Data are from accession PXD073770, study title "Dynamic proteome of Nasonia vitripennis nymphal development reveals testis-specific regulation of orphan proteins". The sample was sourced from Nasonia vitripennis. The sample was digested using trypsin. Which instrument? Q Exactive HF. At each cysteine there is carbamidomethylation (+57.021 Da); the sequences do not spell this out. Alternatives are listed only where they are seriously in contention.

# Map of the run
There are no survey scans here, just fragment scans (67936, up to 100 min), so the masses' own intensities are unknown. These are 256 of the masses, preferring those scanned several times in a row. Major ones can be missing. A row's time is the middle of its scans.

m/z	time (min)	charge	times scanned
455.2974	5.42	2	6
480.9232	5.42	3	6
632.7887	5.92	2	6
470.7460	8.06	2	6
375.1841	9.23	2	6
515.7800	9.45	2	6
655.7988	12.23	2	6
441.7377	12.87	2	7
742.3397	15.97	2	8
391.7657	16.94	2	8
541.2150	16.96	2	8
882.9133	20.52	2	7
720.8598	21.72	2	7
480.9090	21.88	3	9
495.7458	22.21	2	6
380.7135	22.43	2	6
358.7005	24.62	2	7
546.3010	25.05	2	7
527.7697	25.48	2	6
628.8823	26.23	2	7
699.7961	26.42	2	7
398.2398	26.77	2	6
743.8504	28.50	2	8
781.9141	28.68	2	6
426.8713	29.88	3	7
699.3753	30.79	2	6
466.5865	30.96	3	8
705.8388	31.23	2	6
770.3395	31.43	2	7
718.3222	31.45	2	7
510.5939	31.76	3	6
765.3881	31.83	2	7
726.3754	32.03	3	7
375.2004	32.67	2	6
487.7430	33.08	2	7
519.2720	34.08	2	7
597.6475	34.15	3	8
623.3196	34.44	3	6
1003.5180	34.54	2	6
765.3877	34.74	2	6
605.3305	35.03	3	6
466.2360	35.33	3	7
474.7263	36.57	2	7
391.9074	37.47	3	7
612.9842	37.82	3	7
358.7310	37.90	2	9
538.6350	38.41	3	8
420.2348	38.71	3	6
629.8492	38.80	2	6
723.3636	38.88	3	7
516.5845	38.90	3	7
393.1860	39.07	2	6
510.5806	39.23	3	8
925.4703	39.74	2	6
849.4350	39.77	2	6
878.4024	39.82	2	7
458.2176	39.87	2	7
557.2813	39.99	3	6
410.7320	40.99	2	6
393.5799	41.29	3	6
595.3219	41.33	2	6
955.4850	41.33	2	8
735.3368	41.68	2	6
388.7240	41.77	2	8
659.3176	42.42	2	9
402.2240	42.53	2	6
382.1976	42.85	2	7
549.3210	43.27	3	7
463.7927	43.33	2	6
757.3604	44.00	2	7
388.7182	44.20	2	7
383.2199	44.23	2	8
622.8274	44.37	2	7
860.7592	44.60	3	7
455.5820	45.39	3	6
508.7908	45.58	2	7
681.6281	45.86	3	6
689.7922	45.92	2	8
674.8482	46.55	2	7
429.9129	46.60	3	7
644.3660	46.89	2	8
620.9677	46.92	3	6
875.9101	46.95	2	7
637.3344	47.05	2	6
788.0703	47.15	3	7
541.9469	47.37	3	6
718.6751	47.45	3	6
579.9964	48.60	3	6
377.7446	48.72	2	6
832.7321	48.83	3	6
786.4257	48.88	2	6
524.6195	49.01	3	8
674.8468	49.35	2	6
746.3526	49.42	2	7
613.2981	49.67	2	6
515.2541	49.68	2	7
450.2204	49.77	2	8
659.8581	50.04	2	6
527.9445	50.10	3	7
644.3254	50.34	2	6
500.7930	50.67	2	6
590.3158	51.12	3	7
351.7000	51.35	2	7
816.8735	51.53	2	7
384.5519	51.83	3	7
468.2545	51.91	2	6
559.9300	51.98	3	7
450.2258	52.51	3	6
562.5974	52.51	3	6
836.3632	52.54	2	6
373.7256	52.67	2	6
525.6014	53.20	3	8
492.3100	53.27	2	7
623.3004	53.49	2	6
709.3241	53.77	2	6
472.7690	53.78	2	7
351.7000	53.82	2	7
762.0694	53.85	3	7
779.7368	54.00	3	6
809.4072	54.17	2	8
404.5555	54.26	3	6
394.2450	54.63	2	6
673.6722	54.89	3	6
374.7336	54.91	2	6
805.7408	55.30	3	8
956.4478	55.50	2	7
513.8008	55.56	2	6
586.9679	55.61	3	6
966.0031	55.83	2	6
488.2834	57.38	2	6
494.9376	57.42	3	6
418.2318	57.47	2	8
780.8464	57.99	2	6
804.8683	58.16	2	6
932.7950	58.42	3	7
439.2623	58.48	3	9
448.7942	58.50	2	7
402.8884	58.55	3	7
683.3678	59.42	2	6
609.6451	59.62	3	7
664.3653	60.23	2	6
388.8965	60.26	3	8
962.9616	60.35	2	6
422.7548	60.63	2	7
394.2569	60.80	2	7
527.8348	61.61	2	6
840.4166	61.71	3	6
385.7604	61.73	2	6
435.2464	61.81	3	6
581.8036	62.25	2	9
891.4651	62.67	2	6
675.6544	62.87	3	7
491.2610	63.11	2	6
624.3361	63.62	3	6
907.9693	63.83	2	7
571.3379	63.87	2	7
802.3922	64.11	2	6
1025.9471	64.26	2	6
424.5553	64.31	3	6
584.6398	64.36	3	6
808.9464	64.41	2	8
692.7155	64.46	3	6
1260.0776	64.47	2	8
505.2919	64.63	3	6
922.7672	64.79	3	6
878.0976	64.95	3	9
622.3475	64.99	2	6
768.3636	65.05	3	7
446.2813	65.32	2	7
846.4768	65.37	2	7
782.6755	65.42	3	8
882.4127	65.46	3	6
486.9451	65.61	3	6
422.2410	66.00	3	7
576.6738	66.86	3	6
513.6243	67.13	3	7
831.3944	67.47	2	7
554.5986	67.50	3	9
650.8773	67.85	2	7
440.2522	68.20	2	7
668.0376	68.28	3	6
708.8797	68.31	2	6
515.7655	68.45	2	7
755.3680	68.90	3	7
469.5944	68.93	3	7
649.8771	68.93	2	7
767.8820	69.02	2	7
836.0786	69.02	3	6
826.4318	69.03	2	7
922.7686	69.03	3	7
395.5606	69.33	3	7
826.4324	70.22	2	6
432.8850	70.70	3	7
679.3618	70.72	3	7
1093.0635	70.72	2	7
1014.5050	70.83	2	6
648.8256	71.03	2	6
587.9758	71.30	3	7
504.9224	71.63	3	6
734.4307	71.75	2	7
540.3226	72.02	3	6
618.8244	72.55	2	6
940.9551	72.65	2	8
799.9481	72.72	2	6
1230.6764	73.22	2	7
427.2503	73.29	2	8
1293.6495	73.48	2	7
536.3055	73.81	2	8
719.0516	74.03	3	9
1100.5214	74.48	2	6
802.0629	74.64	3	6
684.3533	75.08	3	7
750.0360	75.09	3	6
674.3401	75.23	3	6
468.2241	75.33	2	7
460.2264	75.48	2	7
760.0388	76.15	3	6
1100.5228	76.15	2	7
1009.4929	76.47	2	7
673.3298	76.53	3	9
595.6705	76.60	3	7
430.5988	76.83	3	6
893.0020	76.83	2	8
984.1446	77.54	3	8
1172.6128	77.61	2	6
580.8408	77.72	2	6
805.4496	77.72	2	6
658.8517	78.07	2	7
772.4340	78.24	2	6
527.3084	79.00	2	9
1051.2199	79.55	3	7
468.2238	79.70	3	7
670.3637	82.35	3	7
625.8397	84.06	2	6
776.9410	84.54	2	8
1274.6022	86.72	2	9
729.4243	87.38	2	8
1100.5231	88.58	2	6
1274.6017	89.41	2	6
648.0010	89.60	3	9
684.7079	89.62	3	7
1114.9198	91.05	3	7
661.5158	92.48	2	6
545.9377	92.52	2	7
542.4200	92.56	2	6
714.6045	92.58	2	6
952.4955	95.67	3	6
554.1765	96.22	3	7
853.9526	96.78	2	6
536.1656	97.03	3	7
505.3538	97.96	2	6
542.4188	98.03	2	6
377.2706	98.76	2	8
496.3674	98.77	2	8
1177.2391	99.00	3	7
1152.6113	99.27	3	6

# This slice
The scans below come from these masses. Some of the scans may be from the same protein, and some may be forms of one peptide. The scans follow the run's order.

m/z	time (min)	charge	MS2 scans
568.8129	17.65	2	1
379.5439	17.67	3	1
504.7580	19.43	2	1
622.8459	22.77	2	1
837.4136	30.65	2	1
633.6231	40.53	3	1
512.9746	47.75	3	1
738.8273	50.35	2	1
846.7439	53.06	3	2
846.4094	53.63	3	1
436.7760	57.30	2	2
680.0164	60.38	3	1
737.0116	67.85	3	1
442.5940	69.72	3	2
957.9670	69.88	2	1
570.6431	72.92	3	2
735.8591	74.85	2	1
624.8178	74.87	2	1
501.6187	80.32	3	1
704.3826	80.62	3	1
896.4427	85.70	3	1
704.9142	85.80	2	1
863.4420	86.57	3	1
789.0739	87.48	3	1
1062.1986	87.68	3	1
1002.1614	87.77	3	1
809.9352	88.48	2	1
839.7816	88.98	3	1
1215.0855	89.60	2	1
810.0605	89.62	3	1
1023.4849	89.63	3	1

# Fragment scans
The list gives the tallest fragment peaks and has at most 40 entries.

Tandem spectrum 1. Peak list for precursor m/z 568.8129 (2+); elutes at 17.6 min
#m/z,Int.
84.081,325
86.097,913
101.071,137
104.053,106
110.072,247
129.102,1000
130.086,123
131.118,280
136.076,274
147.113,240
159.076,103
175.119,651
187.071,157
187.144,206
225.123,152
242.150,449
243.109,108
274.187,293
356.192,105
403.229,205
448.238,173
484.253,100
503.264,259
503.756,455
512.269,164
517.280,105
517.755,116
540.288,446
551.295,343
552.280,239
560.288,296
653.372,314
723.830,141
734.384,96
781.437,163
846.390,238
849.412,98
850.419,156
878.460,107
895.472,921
Labelled peaks: y1 +R (175.119), y2 +V (274.187), y3 +E (403.229), y4 +H (540.288), y5 +L (653.372), y6 +Q (781.437), y7 +N (895.472), y7(2+) (448.238), y8(2+) +Q (512.269), b2 +IQ (242.150), b3 +N (356.192), b4 +Q (484.253), y8-H2O(2+) (503.264), y8-NH3(2+) (503.756), b2-NH3 (225.123), int(QN) (243.109), imm(L/I) (86.097), imm(Q) (101.071), imm(H) (110.072)
Possible peptides:
  IQNQLHEVR: 0.99
Protein: Dynein heavy chain, cytoplasmic (A0A7M7QMQ3)

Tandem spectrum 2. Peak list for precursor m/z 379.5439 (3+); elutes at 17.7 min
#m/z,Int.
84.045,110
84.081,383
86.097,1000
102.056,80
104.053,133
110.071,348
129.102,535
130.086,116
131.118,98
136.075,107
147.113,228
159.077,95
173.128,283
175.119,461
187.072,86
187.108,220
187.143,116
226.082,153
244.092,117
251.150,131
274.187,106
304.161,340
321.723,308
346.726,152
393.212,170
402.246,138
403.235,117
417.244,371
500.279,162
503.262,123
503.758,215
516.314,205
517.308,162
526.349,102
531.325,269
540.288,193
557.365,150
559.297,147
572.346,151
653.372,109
The same neutral mass as scan 1, at another charge and at about the same time. Recurring here: scan 1's y1, y2, y4 and y5.
Labelled peaks: y1 +R (175.119), y2 +V (274.187), y4 +HE (540.288), y5 +L (653.372), y8-H2O(2+) (503.262), y8-NH3(2+) (503.758), imm(E-H2O) (84.045), imm(L/I) (86.097), imm(E) (102.056), imm(H) (110.071)
Possible peptides:
  IQNQLHEVR: 0.99
Protein: Dynein heavy chain, cytoplasmic (A0A7M7QMQ3)

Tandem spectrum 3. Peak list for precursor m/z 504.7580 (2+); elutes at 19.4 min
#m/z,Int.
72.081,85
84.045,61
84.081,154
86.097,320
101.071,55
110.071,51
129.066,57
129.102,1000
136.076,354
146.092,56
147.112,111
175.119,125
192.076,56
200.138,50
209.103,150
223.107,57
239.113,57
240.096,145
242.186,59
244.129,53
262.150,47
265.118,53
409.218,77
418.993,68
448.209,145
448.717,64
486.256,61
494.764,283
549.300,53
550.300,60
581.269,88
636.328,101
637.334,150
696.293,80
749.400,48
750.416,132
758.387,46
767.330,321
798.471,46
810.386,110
Labelled peaks: y1 +R (175.119), y3 +SF (409.218), y5 +GD (581.269), y6 +D (696.293), y7 +A (767.330), b2 +LK (242.186), imm(K-NH3) (84.081), imm(L/I) (86.097)
Possible peptides:
  LKADGDSFR: 0.99
Protein: Dynein heavy chain, cytoplasmic (A0A7M7QMQ3)

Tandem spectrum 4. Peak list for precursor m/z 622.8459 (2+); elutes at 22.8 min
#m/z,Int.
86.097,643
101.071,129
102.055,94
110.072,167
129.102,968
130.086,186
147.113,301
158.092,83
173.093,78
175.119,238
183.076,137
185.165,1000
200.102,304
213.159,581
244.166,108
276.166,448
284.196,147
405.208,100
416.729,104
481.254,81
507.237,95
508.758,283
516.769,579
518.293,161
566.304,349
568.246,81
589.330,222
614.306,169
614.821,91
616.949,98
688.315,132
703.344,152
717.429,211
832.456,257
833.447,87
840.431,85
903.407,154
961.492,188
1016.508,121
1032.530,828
Labelled peaks: y1 +R (175.119), y2 +T (276.166), y3 +E (405.208), y4 +I (518.293), y5 +A (589.330), y6 +K (717.429), y7 +D (832.456), y7(2+) (416.729), y8 +E (961.492), y8(2+) (481.254), y9 +A (1032.530), y9(2+) (516.769), y10(2+) +V (566.304), b2 +IV (213.159), b3 +A (284.196), y1-NH3 (158.092), a2 (185.165), imm(L/I) (86.097), imm(E) (102.055)
Possible peptides:
  IVAEDKAIETR: 0.99
Protein: Dynein heavy chain, cytoplasmic (A0A7M7QMQ3)

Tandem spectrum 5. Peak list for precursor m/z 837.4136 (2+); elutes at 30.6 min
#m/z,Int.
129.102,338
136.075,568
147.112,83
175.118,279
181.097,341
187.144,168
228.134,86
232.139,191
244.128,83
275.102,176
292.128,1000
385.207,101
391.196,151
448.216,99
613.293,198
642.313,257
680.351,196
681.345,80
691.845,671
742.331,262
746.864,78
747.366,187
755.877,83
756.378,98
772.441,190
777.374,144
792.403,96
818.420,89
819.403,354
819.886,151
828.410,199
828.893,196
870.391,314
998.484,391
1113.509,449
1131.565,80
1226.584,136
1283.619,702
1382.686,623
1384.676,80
Labelled peaks: y1 +R (175.118), y5 (613.293), y6 +E (742.331), y7 +Q (870.391), y8 +K (998.484), y9 +D (1113.509), y10 +L (1226.584), y11 +G (1283.619), y11(2+) (642.313), y12 +V (1382.686), y12(2+) (691.845), y13(2+) +Q (755.877), b2 +YQ (292.128), b3 +V (391.196), b4 +G (448.216), y13-H2O(2+) (746.864), y13-NH3(2+) (747.366), b2-NH3 (275.102), p-NH3(2+) (828.893), int(QV) (228.134), int(DK) (244.128), int(VGLD) (385.207), imm(Y) (136.075), y13(2+) 13C (756.378)
Possible peptides:
  YQVGLDKQESSTYR: 0.99
Protein: Dynein heavy chain, cytoplasmic (A0A7M7QMQ3)

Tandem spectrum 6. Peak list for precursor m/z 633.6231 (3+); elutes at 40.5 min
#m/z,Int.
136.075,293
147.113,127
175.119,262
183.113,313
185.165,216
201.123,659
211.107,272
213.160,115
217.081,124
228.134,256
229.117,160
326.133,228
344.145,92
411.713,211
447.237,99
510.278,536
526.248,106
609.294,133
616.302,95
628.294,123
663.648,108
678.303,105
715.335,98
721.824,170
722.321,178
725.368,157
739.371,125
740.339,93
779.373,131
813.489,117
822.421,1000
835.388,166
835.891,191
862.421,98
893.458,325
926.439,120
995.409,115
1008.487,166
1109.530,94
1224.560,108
Labelled peaks: y1 +R (175.119), y4 +PTH (510.278), y6 +SQ (725.368), y7 +P (822.421), y7(2+) (411.713), y8 +A (893.458), y8(2+) (447.237), y9 +D (1008.487), y10 +T (1109.530), y11 +D (1224.560), y12(2+) +M (678.303), y13(2+) +S (721.824), b2 +EV (229.117), b3 +D (344.145), b2-H2O (211.107), b3-H2O (326.133), b5-H2O (526.248), a2 (201.123), int(DT) (217.081), y13(2+) 13C (722.321)
Possible peptides:
  EVDLSMDTDAPSQPTHR: 0.99
Protein: Dynein heavy chain, cytoplasmic (A0A7M7QMQ3)

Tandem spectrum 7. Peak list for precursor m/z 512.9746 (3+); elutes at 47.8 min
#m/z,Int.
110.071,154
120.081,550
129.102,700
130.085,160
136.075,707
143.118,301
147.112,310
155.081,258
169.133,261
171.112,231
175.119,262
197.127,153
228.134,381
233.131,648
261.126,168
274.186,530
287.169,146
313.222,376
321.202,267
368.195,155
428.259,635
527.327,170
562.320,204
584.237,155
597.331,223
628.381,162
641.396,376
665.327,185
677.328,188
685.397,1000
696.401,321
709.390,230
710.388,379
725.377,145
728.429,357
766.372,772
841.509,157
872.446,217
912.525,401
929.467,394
Labelled peaks: y1 +K (147.112), y6 (641.396), y6(2+) (321.202), y7 +S (728.429), y8 +L (841.509), b6 (597.331), b7 +V (696.401), y1-H2O (129.102), y1-NH3 (130.085)
Possible peptides:
  KTPNGVVLSPVQLGK: 0.90
Protein: Dynein heavy chain, cytoplasmic (A0A7M7QMQ3)

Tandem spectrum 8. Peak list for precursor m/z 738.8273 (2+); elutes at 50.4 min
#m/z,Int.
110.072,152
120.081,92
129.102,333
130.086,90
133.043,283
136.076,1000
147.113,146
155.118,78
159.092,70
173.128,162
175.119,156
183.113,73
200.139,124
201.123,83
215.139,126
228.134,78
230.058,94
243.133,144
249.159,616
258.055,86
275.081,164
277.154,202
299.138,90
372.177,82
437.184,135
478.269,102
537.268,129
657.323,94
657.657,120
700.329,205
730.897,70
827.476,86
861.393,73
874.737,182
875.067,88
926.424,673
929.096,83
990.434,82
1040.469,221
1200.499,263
Labelled peaks: y1 +K (147.113), y4 +NFE (537.268), y5 +Y (700.329), y7 +PE (926.424), y8 +N (1040.469), y9 +C (1200.499), b2 +YL (277.154), b3 +C (437.184), y1-H2O (129.102), y1-NH3 (130.086), a2 (249.159), int(CN) (275.081), imm(F) (120.081), imm(C(cam)) (133.043), imm(Y) (136.076)
Possible peptides:
  YLCNPEYNFEK: 0.99
Protein: Dynein heavy chain, cytoplasmic (A0A7M7QMQ3)

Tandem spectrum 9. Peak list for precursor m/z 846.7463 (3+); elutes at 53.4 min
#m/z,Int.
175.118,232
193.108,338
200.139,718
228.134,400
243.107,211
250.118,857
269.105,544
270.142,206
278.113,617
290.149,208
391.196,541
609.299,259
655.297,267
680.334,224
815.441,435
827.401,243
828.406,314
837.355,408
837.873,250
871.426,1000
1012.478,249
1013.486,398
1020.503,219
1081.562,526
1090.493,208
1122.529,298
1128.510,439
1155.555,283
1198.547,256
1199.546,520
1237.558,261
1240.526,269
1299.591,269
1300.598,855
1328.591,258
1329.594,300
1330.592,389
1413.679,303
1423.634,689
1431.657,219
Labelled peaks: y1 +R (175.118), y7 (871.426), y9 +PL (1081.562), y19(2+) (1155.555), b2 +NI (228.134), b11(2+) (655.297), a2 (200.139)
Possible peptides:
  NILQYNHSHSDFPLPNEQVER with an M+1 precursor: 0.90
Protein: Dynein heavy chain, cytoplasmic (A0A7M7QMQ3)

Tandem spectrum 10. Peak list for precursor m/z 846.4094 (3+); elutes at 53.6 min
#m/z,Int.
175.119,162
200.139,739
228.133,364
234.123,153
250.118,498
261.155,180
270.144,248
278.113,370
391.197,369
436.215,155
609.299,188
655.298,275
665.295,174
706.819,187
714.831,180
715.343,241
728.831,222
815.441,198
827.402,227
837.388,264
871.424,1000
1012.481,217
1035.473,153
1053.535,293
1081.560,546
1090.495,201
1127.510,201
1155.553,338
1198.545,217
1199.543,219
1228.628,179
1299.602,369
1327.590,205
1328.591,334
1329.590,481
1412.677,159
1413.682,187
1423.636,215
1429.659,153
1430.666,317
Labelled peaks: y1 +R (175.119), y7 (871.424), y7(2+) (436.215), y9 +PL (1081.560), y10 +F (1228.628), y19(2+) (1155.553), b2 +NI (228.133), b11(2+) (655.298), b12(2+) +F (728.831), y12-H2O (1412.677), b9-NH3 (1090.495), a2 (200.139), y12-H2O 13C (1413.682)
Possible peptides:
  NILQYNHSHSDFPLPNEQVER: 0.90
Protein: Dynein heavy chain, cytoplasmic (A0A7M7QMQ3)
Looks chimeric with: NYLTADGQFAYQNGK, 2+, precursor 845.40. Ions: b2 (278.113), b3 (391.197), y5 (609.299), y7 (827.402), y9 (1012.481), y10 (1127.510), y11 (1198.545)

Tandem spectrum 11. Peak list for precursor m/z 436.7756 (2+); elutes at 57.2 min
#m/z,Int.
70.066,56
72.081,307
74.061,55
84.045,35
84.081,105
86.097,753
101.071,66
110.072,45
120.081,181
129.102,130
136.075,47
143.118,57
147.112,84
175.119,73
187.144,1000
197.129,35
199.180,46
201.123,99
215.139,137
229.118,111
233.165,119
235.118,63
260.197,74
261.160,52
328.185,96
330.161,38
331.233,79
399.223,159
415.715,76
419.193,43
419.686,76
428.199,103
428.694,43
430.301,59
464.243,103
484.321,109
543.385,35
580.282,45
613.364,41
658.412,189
Labelled peaks: y1 +K (147.112), y2 +L (260.197), y3 +A (331.233), y4 +V (430.301), y5 +I (543.385), y6 +D (658.412), b2 +TI (215.139), b3 +D (330.161), y1-H2O (129.102), b2-H2O (197.129), a1 (74.061), a2 (187.144), int(ID-CO) (201.123), int(ID) (229.118), int(DIV) (328.185), int(DIVA) (399.223), imm(V) (72.081), imm(K-NH3) (84.081), imm(L/I) (86.097)
Possible peptides:
  TIDIVALK: 0.99
Protein: Dynein heavy chain, cytoplasmic (A0A7M7QMQ3)

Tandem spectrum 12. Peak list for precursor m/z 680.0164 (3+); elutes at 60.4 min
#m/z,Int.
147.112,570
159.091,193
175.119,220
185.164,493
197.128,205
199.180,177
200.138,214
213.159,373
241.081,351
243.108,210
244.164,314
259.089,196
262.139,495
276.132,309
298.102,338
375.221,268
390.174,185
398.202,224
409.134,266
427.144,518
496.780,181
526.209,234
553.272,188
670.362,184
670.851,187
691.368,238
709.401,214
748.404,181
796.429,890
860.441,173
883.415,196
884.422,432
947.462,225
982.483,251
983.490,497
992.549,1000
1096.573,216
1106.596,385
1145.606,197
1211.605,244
Labelled peaks: y1 +K (147.112), y2 +P (244.164), y6 (709.401), y7 +S (796.429), y9 +PV (992.549), y9(2+) (496.780), y10 +N (1106.596), y12(2+) +FQ (691.368), b3-H2O (298.102), b4-H2O (427.144), b5-H2O (526.209), int(FQN) (390.174), int(NPVS) (398.202)
Possible peptides:
  EGEEVIFQNPVSTINHPK: 0.90
Protein: Dynein heavy chain, cytoplasmic (A0A7M7QMQ3)

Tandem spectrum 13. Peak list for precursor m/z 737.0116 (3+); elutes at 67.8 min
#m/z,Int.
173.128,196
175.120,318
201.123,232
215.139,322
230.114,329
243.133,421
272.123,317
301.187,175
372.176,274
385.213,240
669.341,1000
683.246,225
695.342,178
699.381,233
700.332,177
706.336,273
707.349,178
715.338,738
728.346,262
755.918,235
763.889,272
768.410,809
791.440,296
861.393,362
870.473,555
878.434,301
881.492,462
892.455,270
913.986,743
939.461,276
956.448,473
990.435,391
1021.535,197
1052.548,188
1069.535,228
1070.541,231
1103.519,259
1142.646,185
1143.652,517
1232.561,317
Labelled peaks: y1 +R (175.120), y6 (669.341), y7 +V (768.410), y8 +L (881.492), y14(2+) (763.889), b5 (683.246)
Possible peptides:
  CPDYFPSTCSLLVGQATHR: 0.90
Protein: Dynein heavy chain, cytoplasmic (A0A7M7QMQ3)
Looks chimeric with: IEELEEEVEAER, 2+, precursor 737.85. Ions: b2 (243.133), b3 (372.176), y7 (861.393), y8 (990.435), y9 (1103.519), y10 (1232.561)

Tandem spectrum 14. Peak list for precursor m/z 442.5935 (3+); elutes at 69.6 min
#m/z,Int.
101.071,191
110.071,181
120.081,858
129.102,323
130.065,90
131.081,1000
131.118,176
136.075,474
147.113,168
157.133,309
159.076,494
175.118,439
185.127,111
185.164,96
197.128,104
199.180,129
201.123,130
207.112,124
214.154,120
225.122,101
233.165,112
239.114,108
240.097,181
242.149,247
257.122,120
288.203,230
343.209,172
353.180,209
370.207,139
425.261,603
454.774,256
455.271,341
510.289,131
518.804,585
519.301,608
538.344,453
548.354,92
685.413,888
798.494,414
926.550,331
Labelled peaks: y1 +R (175.118), y2 +L (288.203), y3 +H (425.261), y4 +I (538.344), y5 +F (685.413), y5(2+) (343.209), y6 +I (798.494), y7 +Q (926.550), b2 +SA (159.076), y7-NH3(2+) (455.271), y8-NH3(2+) (519.301), a2 (131.081), int(AI-CO) (157.133), int(AI) (185.127), int(IQ-CO) (214.154), int(IQ) (242.149), int(QQ) (257.122), int(IQQ) (370.207), imm(Q) (101.071), imm(H) (110.071), imm(F) (120.081)
Possible peptides:
  SAIQQIFIHLR: 0.99
Protein: Dynein heavy chain, cytoplasmic (A0A7M7QMQ3)

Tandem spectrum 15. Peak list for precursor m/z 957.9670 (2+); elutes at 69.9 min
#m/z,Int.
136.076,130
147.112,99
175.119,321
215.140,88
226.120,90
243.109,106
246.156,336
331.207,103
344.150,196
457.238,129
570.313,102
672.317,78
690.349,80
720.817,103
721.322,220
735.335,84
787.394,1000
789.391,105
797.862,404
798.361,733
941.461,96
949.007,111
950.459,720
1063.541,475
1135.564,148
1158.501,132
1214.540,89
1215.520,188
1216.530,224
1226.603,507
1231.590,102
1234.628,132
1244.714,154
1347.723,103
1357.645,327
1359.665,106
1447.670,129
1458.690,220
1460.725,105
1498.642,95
Labelled peaks: y1 +R (175.119), y2 +A (246.156), y7 (787.394), y8 +Y (950.459), y9 +L (1063.541), y10 +Y (1226.603), y11 +M (1357.645), y12 +T (1458.690), b2 +IT (215.140), b4 +NQ (457.238), int(NQ) (243.109), imm(Y) (136.076)
Possible peptides:
  ITNQTMYLYPSIEDAR: 0.99
Protein: Dynein heavy chain, cytoplasmic (A0A7M7QMQ3)

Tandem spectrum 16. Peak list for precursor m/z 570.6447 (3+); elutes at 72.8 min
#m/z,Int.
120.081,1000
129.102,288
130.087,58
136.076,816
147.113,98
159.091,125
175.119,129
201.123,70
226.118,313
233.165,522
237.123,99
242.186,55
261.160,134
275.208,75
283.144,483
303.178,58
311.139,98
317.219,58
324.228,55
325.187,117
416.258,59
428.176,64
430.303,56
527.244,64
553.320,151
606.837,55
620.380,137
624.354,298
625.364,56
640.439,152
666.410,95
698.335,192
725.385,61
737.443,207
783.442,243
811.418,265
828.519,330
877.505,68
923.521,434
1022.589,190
Labelled peaks: y1 +R (175.119), y2 +Q (303.178), y3 +I (416.258), y4 +H (553.320), y5 +L (666.410), y6 +A (737.443), y7 +W (923.521), y8 +V (1022.589), y10(2+) +PQ (624.354), y12(2+) +SD (725.385), b2 +FL (261.160), a2 (233.165), int(LS) (201.123), int(PQ) (226.118), int(PQV) (325.187), int(SDPQ) (428.176), imm(F) (120.081), imm(W) (159.091)
Possible peptides:
  FLSDPQVWALHIQR: 0.99
Protein: Dynein heavy chain, cytoplasmic (A0A7M7QMQ3)

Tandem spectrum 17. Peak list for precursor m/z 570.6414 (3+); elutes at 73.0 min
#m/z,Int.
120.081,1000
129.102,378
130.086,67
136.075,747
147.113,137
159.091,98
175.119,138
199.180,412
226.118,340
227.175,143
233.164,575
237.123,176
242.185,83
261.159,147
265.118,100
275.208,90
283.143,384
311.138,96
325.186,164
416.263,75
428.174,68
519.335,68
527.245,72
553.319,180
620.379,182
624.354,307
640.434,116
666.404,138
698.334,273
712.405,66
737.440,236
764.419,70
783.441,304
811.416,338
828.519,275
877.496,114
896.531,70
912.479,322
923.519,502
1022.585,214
The same precursor as scan 16 and at about the same time. Shared peaks include that scan's y1, y3, y4, y5, y6, y7, y8 and y10(2+).
Labelled peaks: y1 +R (175.119), y3 +IQ (416.263), y4 +H (553.319), y5 +L (666.404), y6 +A (737.440), y7 +W (923.519), y8 +V (1022.585), y10(2+) +PQ (624.354), b2 +FL (261.159), a2 (233.164), int(PQ) (226.118), int(PQV) (325.186), int(SDPQ) (428.174), imm(F) (120.081), imm(W) (159.091)
Possible peptides:
  FLSDPQVWALHIQR: 0.99
Protein: Dynein heavy chain, cytoplasmic (A0A7M7QMQ3)

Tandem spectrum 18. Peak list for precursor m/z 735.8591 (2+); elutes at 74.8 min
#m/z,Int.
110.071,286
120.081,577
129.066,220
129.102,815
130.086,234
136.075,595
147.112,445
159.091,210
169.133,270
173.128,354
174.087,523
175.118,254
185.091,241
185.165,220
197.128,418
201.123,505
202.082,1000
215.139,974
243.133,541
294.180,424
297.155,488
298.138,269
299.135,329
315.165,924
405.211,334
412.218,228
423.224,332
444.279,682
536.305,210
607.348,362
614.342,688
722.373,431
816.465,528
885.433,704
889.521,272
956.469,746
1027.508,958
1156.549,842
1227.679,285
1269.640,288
Labelled peaks: y1 +K (147.112), y2 +F (294.180), y3 +E (423.224), y4 +I (536.305), y5 +A (607.348), y6 +D (722.373), y7 +Y (885.433), y8 +A (956.469), y9 +A (1027.508), y10 +E (1156.549), y11 +L (1269.640), b2 +NS (202.082), b3 +L (315.165), y1-H2O (129.102), y1-NH3 (130.086), y3-H2O (405.211), b3-H2O (297.155), b3-NH3 (298.138), a2 (174.087), int(SL-CO) (173.128), int(SL) (201.123), int(LE-CO) (215.139), int(LE) (243.133), imm(F) (120.081), imm(Y) (136.075)
Possible peptides:
  NSLEAAYDAIEFK: 0.99
Protein: Dynein heavy chain, cytoplasmic (A0A7M7QMQ3)

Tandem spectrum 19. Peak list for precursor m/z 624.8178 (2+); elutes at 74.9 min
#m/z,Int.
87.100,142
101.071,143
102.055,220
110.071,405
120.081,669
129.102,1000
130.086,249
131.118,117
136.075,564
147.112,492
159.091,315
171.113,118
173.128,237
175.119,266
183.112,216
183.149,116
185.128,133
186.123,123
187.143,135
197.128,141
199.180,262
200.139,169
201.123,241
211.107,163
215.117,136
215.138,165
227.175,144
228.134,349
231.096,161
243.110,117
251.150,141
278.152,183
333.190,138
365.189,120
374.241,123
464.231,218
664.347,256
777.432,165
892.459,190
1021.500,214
Labelled peaks: y1 +K (147.112), y2 +M (278.152), y3 +W (464.231), y5 +SL (664.347), y6 +I (777.432), y7 +D (892.459), y8 +E (1021.500), b2 +LN (228.134), y1-H2O (129.102), y1-NH3 (130.086), b2-NH3 (211.107), a2 (200.139), imm(E) (102.055), imm(W) (159.091)
Possible peptides:
  LNEDISLWMK: 0.99
Protein: Dynein heavy chain, cytoplasmic (A0A7M7QMQ3)

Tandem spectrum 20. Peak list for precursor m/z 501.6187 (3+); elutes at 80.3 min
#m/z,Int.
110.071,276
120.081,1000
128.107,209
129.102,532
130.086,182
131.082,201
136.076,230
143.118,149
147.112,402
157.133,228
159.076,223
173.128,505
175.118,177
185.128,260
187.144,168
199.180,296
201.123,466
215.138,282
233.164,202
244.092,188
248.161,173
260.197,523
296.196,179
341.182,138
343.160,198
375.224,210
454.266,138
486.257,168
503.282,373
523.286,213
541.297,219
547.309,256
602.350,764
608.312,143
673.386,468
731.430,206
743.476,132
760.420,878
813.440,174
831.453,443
Labelled peaks: y1 +K (147.112), y2 +I (260.197), y3 +D (375.224), y4 +Q (503.282), y5 +V (602.350), y6 +A (673.386), y7 +S (760.420), y8 +A (831.453), b2 +VT (201.123), y1-H2O (129.102), y1-NH3 (130.086), y4-NH3 (486.257), y8-H2O (813.440), b3-H2O (296.196), b5-H2O (454.266), b6-H2O (541.297), a2 (173.128), int(AS-CO) (131.082), int(LA-CO) (157.133), int(AS) (159.076), int(LA) (185.128), int(TL-CO) (187.144), int(TL) (215.138), int(QD) (244.092), int(VQD) (343.160)
Possible peptides:
  VTLASSLASAVQDIK: 0.99
Protein: Dynein heavy chain, cytoplasmic (A0A7M7QMQ3)

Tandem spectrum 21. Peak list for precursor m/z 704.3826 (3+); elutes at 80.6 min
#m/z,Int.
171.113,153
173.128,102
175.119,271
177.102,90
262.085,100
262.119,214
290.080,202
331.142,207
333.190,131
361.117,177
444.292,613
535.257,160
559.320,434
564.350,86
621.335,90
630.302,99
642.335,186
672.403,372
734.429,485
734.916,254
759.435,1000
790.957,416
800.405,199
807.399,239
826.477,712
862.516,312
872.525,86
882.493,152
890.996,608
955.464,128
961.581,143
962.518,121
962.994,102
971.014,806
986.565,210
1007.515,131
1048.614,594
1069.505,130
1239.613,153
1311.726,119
Labelled peaks: y1 +R (175.119), y4 +GLV (444.292), y5 +D (559.320), y6 +I (672.403), y7 +S (759.435), y8 +L (872.525), y9 +N (986.565), y12 +PLD (1311.726), y14(2+) +IR (790.957), y15(2+) +A (826.477), y16(2+) +E (890.996), y17(2+) +C (971.014), b2 +GI (171.113), b3 +C (331.142), b7 (800.405), b11 (1239.613), y16-NH3(2+) (882.493), int(CE-CO) (262.085), int(CE) (290.080), int(CEA) (361.117)
Possible peptides:
  GICEAIRPLDNLSIDGLVR: 0.99
Protein: Dynein heavy chain, cytoplasmic (A0A7M7QMQ3)
Looks chimeric with: GFGVSVQGIIIYR, 2+, precursor 704.90. Ions: b3 (262.119), y4 (564.350), y7 (862.516), y8 (961.581), y9 (1048.614)

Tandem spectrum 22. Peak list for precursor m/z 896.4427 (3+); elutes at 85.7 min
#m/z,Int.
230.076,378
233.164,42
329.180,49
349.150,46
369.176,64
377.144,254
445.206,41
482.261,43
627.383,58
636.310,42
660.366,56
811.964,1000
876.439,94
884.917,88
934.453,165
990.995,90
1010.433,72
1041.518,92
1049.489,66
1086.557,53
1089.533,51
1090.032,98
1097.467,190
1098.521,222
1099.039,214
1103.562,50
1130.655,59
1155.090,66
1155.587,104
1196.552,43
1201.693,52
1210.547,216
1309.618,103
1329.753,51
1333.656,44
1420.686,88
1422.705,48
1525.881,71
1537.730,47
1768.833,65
Labelled peaks: y5 (660.366), y7 +TD (876.439), y9 +NI (1103.562), y11 +TE (1333.656), y12 +S (1420.686), y15 +SNF (1768.833), y15(2+) (884.917), y16(2+) +V (934.453), y17(2+) +I (990.995), y18(2+) +T (1041.518), y20(2+) +IN (1155.090), b2 +DN (230.076), b3 +F (377.144), y19-H2O(2+) (1089.533), y19-NH3(2+) (1090.032), a3 (349.150), int(INT) (329.180), y20(2+) 13C (1155.587)
Possible peptides:
  DNFINTIVSNFSTENITDEVREK with an M+2 precursor: 0.95
  DNFIN[+0.9840]TIVSNFSTENITDEVREK with an M+1 precursor: 0.05
A deamidated peptide is hard to tell from a heavier isotope of the unmodified one.
Protein: Dynein heavy chain, cytoplasmic (A0A7M7QMQ3)

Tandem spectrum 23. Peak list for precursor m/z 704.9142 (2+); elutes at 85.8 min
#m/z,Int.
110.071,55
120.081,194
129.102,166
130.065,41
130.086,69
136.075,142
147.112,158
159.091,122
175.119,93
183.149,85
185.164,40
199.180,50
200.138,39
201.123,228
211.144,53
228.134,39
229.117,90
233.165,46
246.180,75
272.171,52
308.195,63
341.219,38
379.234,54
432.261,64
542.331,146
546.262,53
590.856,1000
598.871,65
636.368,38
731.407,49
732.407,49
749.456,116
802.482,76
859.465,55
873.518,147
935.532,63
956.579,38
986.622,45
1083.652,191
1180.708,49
Labelled peaks: y1 +K (147.112), y2 +V (246.180), y3 +W (432.261), y7 (802.482), y8 +A (873.518), y10 +PI (1083.652), y10(2+) (542.331), y11 +P (1180.708), y11(2+) (590.856), b2 +DL (229.117), y1-H2O (129.102), y1-NH3 (130.086), a2 (201.123), int(LP-CO) (183.149), int(LP) (211.144), int(LPP) (308.195), int(PPIA) (379.234), imm(W) (159.091)
Possible peptides:
  DLPPIAGSIIWVK: 0.99
Protein: Dynein heavy chain, cytoplasmic (A0A7M7QMQ3)

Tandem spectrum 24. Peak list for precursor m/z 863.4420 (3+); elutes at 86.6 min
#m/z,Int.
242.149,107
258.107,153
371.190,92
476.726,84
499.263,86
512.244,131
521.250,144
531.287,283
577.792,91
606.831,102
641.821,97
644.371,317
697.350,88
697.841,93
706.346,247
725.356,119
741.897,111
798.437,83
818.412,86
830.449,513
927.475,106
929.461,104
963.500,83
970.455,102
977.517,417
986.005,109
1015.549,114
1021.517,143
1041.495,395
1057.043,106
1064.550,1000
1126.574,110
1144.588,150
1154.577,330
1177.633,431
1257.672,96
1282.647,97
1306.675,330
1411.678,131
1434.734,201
Labelled peaks: y4 (531.287), y5 +L (644.371), y6 +W (830.449), y7 +F (977.517), y8 +S (1064.550), y9 +I (1177.633), y10 +E (1306.675), y11 +Q (1434.734), b4 (499.263), b6 +PE (725.356), b9 +SGT (970.455), b10 +A (1041.495), b10(2+) (521.250), b11 +L (1154.577), b11(2+) (577.792), b12 +Q (1282.647), b12(2+) (641.821), b13 +E (1411.678), b13(2+) (706.346), b9-H2O(2+) (476.726), b10-H2O(2+) (512.244), int(LQ) (242.149), int(QE) (258.107), int(LQE) (371.190)
Possible peptides:
  LNRDPESGTALQEISFWLNLER: 0.99
Protein: Dynein heavy chain, cytoplasmic (A0A7M7QMQ3)

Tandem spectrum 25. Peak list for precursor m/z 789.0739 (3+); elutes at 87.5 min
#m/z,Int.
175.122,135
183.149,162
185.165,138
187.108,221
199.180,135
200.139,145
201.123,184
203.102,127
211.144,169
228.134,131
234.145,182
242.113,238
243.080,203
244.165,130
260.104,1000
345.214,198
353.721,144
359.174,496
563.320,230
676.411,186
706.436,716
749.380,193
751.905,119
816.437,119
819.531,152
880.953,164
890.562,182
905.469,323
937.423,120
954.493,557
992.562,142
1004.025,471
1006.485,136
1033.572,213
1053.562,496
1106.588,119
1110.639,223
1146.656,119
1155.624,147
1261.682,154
Labelled peaks: y2 +SK (234.145), y6 (749.380), y8 +GV (905.469), y9 +K (1033.572), y10 +L (1146.656), y11 +D (1261.682), y13(2+) +LQ (751.905), y14(2+) +E (816.437), y15(2+) +E (880.953), y16(2+) +F (954.493), y17(2+) +V (1004.025), y18(2+) +V (1053.562), b2 +MQ (260.104), b3 +V (359.174), b2-NH3 (243.080), int(QV-CO) (200.139), int(LS) (201.123), int(QV) (228.134)
Possible peptides:
  MQVVFEELQDLKGVWSELSK: 0.99
Protein: Dynein heavy chain, cytoplasmic (A0A7M7QMQ3)

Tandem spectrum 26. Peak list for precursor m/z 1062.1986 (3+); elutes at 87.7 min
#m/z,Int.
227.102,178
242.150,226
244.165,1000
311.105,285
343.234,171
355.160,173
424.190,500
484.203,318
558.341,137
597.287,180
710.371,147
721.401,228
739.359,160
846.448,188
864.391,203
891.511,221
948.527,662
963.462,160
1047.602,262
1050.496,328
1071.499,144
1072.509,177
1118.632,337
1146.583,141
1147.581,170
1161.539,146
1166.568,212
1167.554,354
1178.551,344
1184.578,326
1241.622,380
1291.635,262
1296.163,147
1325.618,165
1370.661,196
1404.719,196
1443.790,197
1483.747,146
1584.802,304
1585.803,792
Labelled peaks: y2 +PK (244.165), y3 +V (343.234), y7 (864.391), y8 +V (963.462), y9 +S (1050.496), y10 +Q (1178.551), y11 +I (1291.635), y12 +L (1404.719), b2 +QI (242.150), b10 (1071.499), b11 +L (1184.578), y7-NH3(2+) (424.190), b7-H2O (739.359), b11-H2O (1166.568), b11-NH3 (1167.554), int(PE) (227.102), int(PEQ) (355.160), int(PEQE) (484.203), int(PEQEI) (597.287), int(PEQEIL) (710.371), b10 13C (1072.509)
Possible peptides:
  QIDEASIAENLPEQEILIQSVCETMVPK: 0.90
Protein: Dynein heavy chain, cytoplasmic (A0A7M7QMQ3)

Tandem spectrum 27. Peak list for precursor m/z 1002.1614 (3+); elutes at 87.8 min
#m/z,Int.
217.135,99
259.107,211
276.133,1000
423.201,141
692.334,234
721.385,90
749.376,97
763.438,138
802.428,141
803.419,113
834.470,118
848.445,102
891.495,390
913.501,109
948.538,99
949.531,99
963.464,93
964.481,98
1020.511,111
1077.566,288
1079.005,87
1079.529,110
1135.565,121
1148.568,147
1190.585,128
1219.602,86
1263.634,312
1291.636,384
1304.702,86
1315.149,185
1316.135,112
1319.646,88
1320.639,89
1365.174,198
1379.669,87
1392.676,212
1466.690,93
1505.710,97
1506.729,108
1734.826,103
Labelled peaks: y6 (763.438), y7 +A (834.470), y8 +G (891.495), y9 +W (1077.566), y11 +GE (1263.634), y12 +E (1392.676), y15 +DNI (1734.826), y19(2+) (1135.565), y22(2+) +PSQ (1291.636), y23(2+) +F (1365.174), b2 +FQ (276.133), b3 +F (423.201), y20-H2O(2+) (1190.585), b2-NH3 (259.107), int(PSQWLH) (749.376)
Possible peptides:
  FQFPSQWLHVDNIEGEWGAFNEIIK: 0.90
Protein: Dynein heavy chain, cytoplasmic (A0A7M7QMQ3)

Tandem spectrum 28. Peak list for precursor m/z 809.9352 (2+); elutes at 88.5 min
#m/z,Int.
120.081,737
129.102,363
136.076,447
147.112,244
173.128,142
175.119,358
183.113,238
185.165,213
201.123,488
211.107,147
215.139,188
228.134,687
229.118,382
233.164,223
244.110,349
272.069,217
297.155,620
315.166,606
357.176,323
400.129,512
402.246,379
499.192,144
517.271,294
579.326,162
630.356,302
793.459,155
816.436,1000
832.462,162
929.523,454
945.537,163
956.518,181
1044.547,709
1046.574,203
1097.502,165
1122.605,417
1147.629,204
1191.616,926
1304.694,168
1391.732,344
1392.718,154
Labelled peaks: y1 +R (175.119), y3 +VQ (402.246), y4 +D (517.271), y5 +I (630.356), y6 +W (816.436), y7 +I (929.523), y8 +D (1044.547), y9 +F (1191.616), y10 +L (1304.694), y11 +S (1391.732), b2 +IN (228.134), b3 +S (315.166), b2-NH3 (211.107), b3-H2O (297.155), int(SL-CO) (173.128), int(SL-H2O) (183.113), int(SL) (201.123), int(DI) (229.118), imm(F) (120.081)
Possible peptides:
  INSLFDIWIDVQR: 0.99
Protein: Dynein heavy chain, cytoplasmic (A0A7M7QMQ3)

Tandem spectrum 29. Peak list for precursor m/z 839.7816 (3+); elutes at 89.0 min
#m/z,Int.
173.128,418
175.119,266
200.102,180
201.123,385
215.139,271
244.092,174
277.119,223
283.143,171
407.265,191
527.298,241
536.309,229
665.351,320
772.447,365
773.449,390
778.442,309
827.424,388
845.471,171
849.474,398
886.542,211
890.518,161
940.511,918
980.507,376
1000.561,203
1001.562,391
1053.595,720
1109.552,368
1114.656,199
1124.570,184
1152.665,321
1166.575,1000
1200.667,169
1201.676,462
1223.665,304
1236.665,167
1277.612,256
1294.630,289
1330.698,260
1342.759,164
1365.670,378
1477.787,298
Labelled peaks: y3 +FLK (407.265), y4 +E (536.309), y5 +E (665.351), y6 +L (778.442), y7 +A (849.474), y8 +M (980.507), y9 +E (1109.552), y10 +G (1166.575), y11 +Q (1294.630), y12 +A (1365.670), b2 +NE (244.092), b8 (827.424), b9 +I (940.511), b10 +L (1053.595), b10(2+) (527.298), b11 +V (1152.665), y11-NH3 (1277.612), int(AQ) (200.102), int(EF) (277.119)
Possible peptides:
  NEGAVKDIILVAQGEMALEEFLK: 0.99
Protein: Dynein heavy chain, cytoplasmic (A0A7M7QMQ3)

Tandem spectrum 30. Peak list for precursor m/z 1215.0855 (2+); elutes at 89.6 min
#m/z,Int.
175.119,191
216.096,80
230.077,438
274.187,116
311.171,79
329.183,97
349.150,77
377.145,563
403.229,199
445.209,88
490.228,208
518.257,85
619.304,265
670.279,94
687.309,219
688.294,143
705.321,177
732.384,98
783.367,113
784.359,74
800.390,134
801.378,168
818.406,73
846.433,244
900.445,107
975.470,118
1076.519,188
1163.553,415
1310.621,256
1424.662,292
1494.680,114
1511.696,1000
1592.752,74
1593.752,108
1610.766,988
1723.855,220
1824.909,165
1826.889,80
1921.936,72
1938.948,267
Labelled peaks: y1 +R (175.119), y2 +V (274.187), y3 +E (403.229), y4 +D (518.257), y5 +T (619.304), y6 +I (732.384), y7 +N (846.433), y8 +E (975.470), y9 +T (1076.519), y10 +S (1163.553), y11 +F (1310.621), y12 +N (1424.662), y13 +S (1511.696), y14 +V (1610.766), y15 +I (1723.855), y16 +T (1824.909), y17 +N (1938.948), b2 +DN (230.077), b3 +F (377.145), b4 +I (490.228), b6 +NT (705.321), b7 +I (818.406), y13-NH3 (1494.680), y14-H2O (1592.752), y14-NH3 (1593.752), b6-H2O (687.309), b6-NH3 (688.294), b7-H2O (800.390), b7-NH3 (801.378), b8-NH3 (900.445), a3 (349.150), int(NT) (216.096), int(INT-H2O) (311.171), int(INT) (329.183)
Possible peptides:
  DNFINTIVSNFSTENITDEVR with an M+1 precursor: 0.99
Protein: Dynein heavy chain, cytoplasmic (A0A7M7QMQ3)

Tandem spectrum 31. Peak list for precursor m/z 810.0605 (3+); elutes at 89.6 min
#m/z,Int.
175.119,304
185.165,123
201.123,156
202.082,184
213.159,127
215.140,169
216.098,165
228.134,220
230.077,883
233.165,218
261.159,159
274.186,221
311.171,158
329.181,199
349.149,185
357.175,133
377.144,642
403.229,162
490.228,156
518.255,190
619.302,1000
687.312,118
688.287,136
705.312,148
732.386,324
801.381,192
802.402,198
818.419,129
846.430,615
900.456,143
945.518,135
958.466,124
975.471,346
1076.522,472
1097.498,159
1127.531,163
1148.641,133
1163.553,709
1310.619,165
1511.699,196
Labelled peaks: y1 +R (175.119), y2 +V (274.186), y3 +E (403.229), y4 +D (518.255), y5 +T (619.302), y6 +I (732.386), y7 +N (846.430), y8 +E (975.471), y9 +T (1076.522), y10 +S (1163.553), y11 +F (1310.619), y13 +SN (1511.699), b2 +DN (230.077), b3 +F (377.144), b4 +I (490.228), b6 +NT (705.312), b6-H2O (687.312), b6-NH3 (688.287), b7-NH3 (801.381), a2 (202.082), a3 (349.149), int(IV-CO) (185.165), int(IV) (213.159), int(TI) (215.140), int(NT) (216.098), int(IN) (228.134), int(FI-CO) (233.165), int(FI) (261.159), int(INT-H2O) (311.171), int(INT) (329.181), int(ENI) (357.175)
Possible peptides:
  DNFINTIVSNFSTENITDEVR: 0.99
Protein: Dynein heavy chain, cytoplasmic (A0A7M7QMQ3)

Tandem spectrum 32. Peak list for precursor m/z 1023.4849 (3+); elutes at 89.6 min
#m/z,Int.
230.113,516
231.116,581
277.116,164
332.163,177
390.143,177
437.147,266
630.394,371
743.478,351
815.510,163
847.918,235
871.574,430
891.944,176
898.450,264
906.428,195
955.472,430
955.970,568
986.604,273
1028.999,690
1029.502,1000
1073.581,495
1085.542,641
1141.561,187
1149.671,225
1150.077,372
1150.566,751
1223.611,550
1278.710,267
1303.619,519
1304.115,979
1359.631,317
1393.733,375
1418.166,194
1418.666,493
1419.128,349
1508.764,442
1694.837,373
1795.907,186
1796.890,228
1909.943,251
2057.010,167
Labelled peaks: y5 (630.394), y6 +L (743.478), y7 +K (871.574), y8 +D (986.604), y9 +Y (1149.671), y10 +E (1278.710), y11 +D (1393.733), y12 +D (1508.764), y13 +W (1694.837), y13(2+) (847.918), y14 +T (1795.907), y14(2+) (898.450), y15 +N (1909.943), y15(2+) (955.472), y16 +F (2057.010), y16(2+) (1028.999), y17(2+) +L (1085.542), y18(2+) +E (1150.077), y19(2+) +F (1223.611), y20(2+) +C (1303.619), y22(2+) +TQ (1418.166), b2 +VM (231.116), b3 +T (332.163), y18-NH3(2+) (1141.561), int(TQ) (230.113), int(TQC) (390.143), int(CFE) (437.147), y15(2+) 13C (955.970), y16(2+) 13C (1029.502), y20(2+) 13C (1304.115), y22(2+) 13C (1418.666)
Possible peptides:
  VMTQCFELFNTWDDEYDKLTQLLR with an M+3 precursor: 0.90
  VMTQ[+0.9840]CFELFNTWDDEYDKLTQLLR with an M+2 precursor: 0.10
A deamidated peptide is hard to tell from a heavier isotope of the unmodified one.
Protein: Dynein heavy chain, cytoplasmic (A0A7M7QMQ3)

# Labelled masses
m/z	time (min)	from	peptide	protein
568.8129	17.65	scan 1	IQNQLHEVR	Dynein heavy chain, cytoplasmic (A0A7M7QMQ3)
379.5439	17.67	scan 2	IQNQLHEVR	Dynein heavy chain, cytoplasmic (A0A7M7QMQ3)
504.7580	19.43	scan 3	LKADGDSFR	Dynein heavy chain, cytoplasmic (A0A7M7QMQ3)
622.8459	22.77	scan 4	IVAEDKAIETR	Dynein heavy chain, cytoplasmic (A0A7M7QMQ3)
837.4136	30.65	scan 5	YQVGLDKQESSTYR	Dynein heavy chain, cytoplasmic (A0A7M7QMQ3)
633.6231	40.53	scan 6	EVDLSMDTDAPSQPTHR	Dynein heavy chain, cytoplasmic (A0A7M7QMQ3)
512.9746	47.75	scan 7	KTPNGVVLSPVQLGK	Dynein heavy chain, cytoplasmic (A0A7M7QMQ3)
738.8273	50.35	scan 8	YLCNPEYNFEK	Dynein heavy chain, cytoplasmic (A0A7M7QMQ3)
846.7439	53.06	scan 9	NILQYNHSHSDFPLPNEQVER with an M+1 precursor	Dynein heavy chain, cytoplasmic (A0A7M7QMQ3)
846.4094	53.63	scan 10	NILQYNHSHSDFPLPNEQVER	Dynein heavy chain, cytoplasmic (A0A7M7QMQ3)
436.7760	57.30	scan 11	TIDIVALK	Dynein heavy chain, cytoplasmic (A0A7M7QMQ3)
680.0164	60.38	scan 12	EGEEVIFQNPVSTINHPK	Dynein heavy chain, cytoplasmic (A0A7M7QMQ3)
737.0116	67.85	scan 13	CPDYFPSTCSLLVGQATHR	Dynein heavy chain, cytoplasmic (A0A7M7QMQ3)
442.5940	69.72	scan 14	SAIQQIFIHLR	Dynein heavy chain, cytoplasmic (A0A7M7QMQ3)
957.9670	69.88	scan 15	ITNQTMYLYPSIEDAR	Dynein heavy chain, cytoplasmic (A0A7M7QMQ3)
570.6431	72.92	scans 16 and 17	FLSDPQVWALHIQR	Dynein heavy chain, cytoplasmic (A0A7M7QMQ3)
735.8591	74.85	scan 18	NSLEAAYDAIEFK	Dynein heavy chain, cytoplasmic (A0A7M7QMQ3)
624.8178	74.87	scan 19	LNEDISLWMK	Dynein heavy chain, cytoplasmic (A0A7M7QMQ3)
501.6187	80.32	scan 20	VTLASSLASAVQDIK	Dynein heavy chain, cytoplasmic (A0A7M7QMQ3)
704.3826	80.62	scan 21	GICEAIRPLDNLSIDGLVR	Dynein heavy chain, cytoplasmic (A0A7M7QMQ3)
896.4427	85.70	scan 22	DNFINTIVSNFSTENITDEVREK with an M+2 precursor	Dynein heavy chain, cytoplasmic (A0A7M7QMQ3)
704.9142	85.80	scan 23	DLPPIAGSIIWVK	Dynein heavy chain, cytoplasmic (A0A7M7QMQ3)
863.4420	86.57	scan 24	LNRDPESGTALQEISFWLNLER	Dynein heavy chain, cytoplasmic (A0A7M7QMQ3)
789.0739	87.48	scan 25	MQVVFEELQDLKGVWSELSK	Dynein heavy chain, cytoplasmic (A0A7M7QMQ3)
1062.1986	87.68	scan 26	QIDEASIAENLPEQEILIQSVCETMVPK	Dynein heavy chain, cytoplasmic (A0A7M7QMQ3)
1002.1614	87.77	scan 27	FQFPSQWLHVDNIEGEWGAFNEIIK	Dynein heavy chain, cytoplasmic (A0A7M7QMQ3)
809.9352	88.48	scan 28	INSLFDIWIDVQR	Dynein heavy chain, cytoplasmic (A0A7M7QMQ3)
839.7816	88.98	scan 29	NEGAVKDIILVAQGEMALEEFLK	Dynein heavy chain, cytoplasmic (A0A7M7QMQ3)
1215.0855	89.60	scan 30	DNFINTIVSNFSTENITDEVR with an M+1 precursor	Dynein heavy chain, cytoplasmic (A0A7M7QMQ3)
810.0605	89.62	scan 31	DNFINTIVSNFSTENITDEVR	Dynein heavy chain, cytoplasmic (A0A7M7QMQ3)
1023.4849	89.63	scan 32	VMTQCFELFNTWDDEYDKLTQLLR with an M+3 precursor	Dynein heavy chain, cytoplasmic (A0A7M7QMQ3)

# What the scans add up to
- Scans 1, 2, 3, 4, 5, 6, 7, 8, 9, 10, 11, 12, 13, 14, 15, 16, 17, 18, 19, 20, 21, 22, 23, 24, 25, 26, 27, 28, 29, 30, 31 and 32: 28 peptides of Dynein heavy chain, cytoplasmic (A0A7M7QMQ3). These scans cover residues 76-89, 270-291, 363-373, 420-443, 644-656, 686-694, 936-952, 959-983, 1008-1021, 1032-1044, 1073-1082, 1203-1227, 1244-1254, 1320-1339, 1443-1465, 1531-1543, 1681-1698, 1712-1726, 2119-2146, 2463-2483, 2638-2652, 2800-2818, 2844-2851, 3117-3135, 3340-3362 and 3367-3377 of its 4650 residues.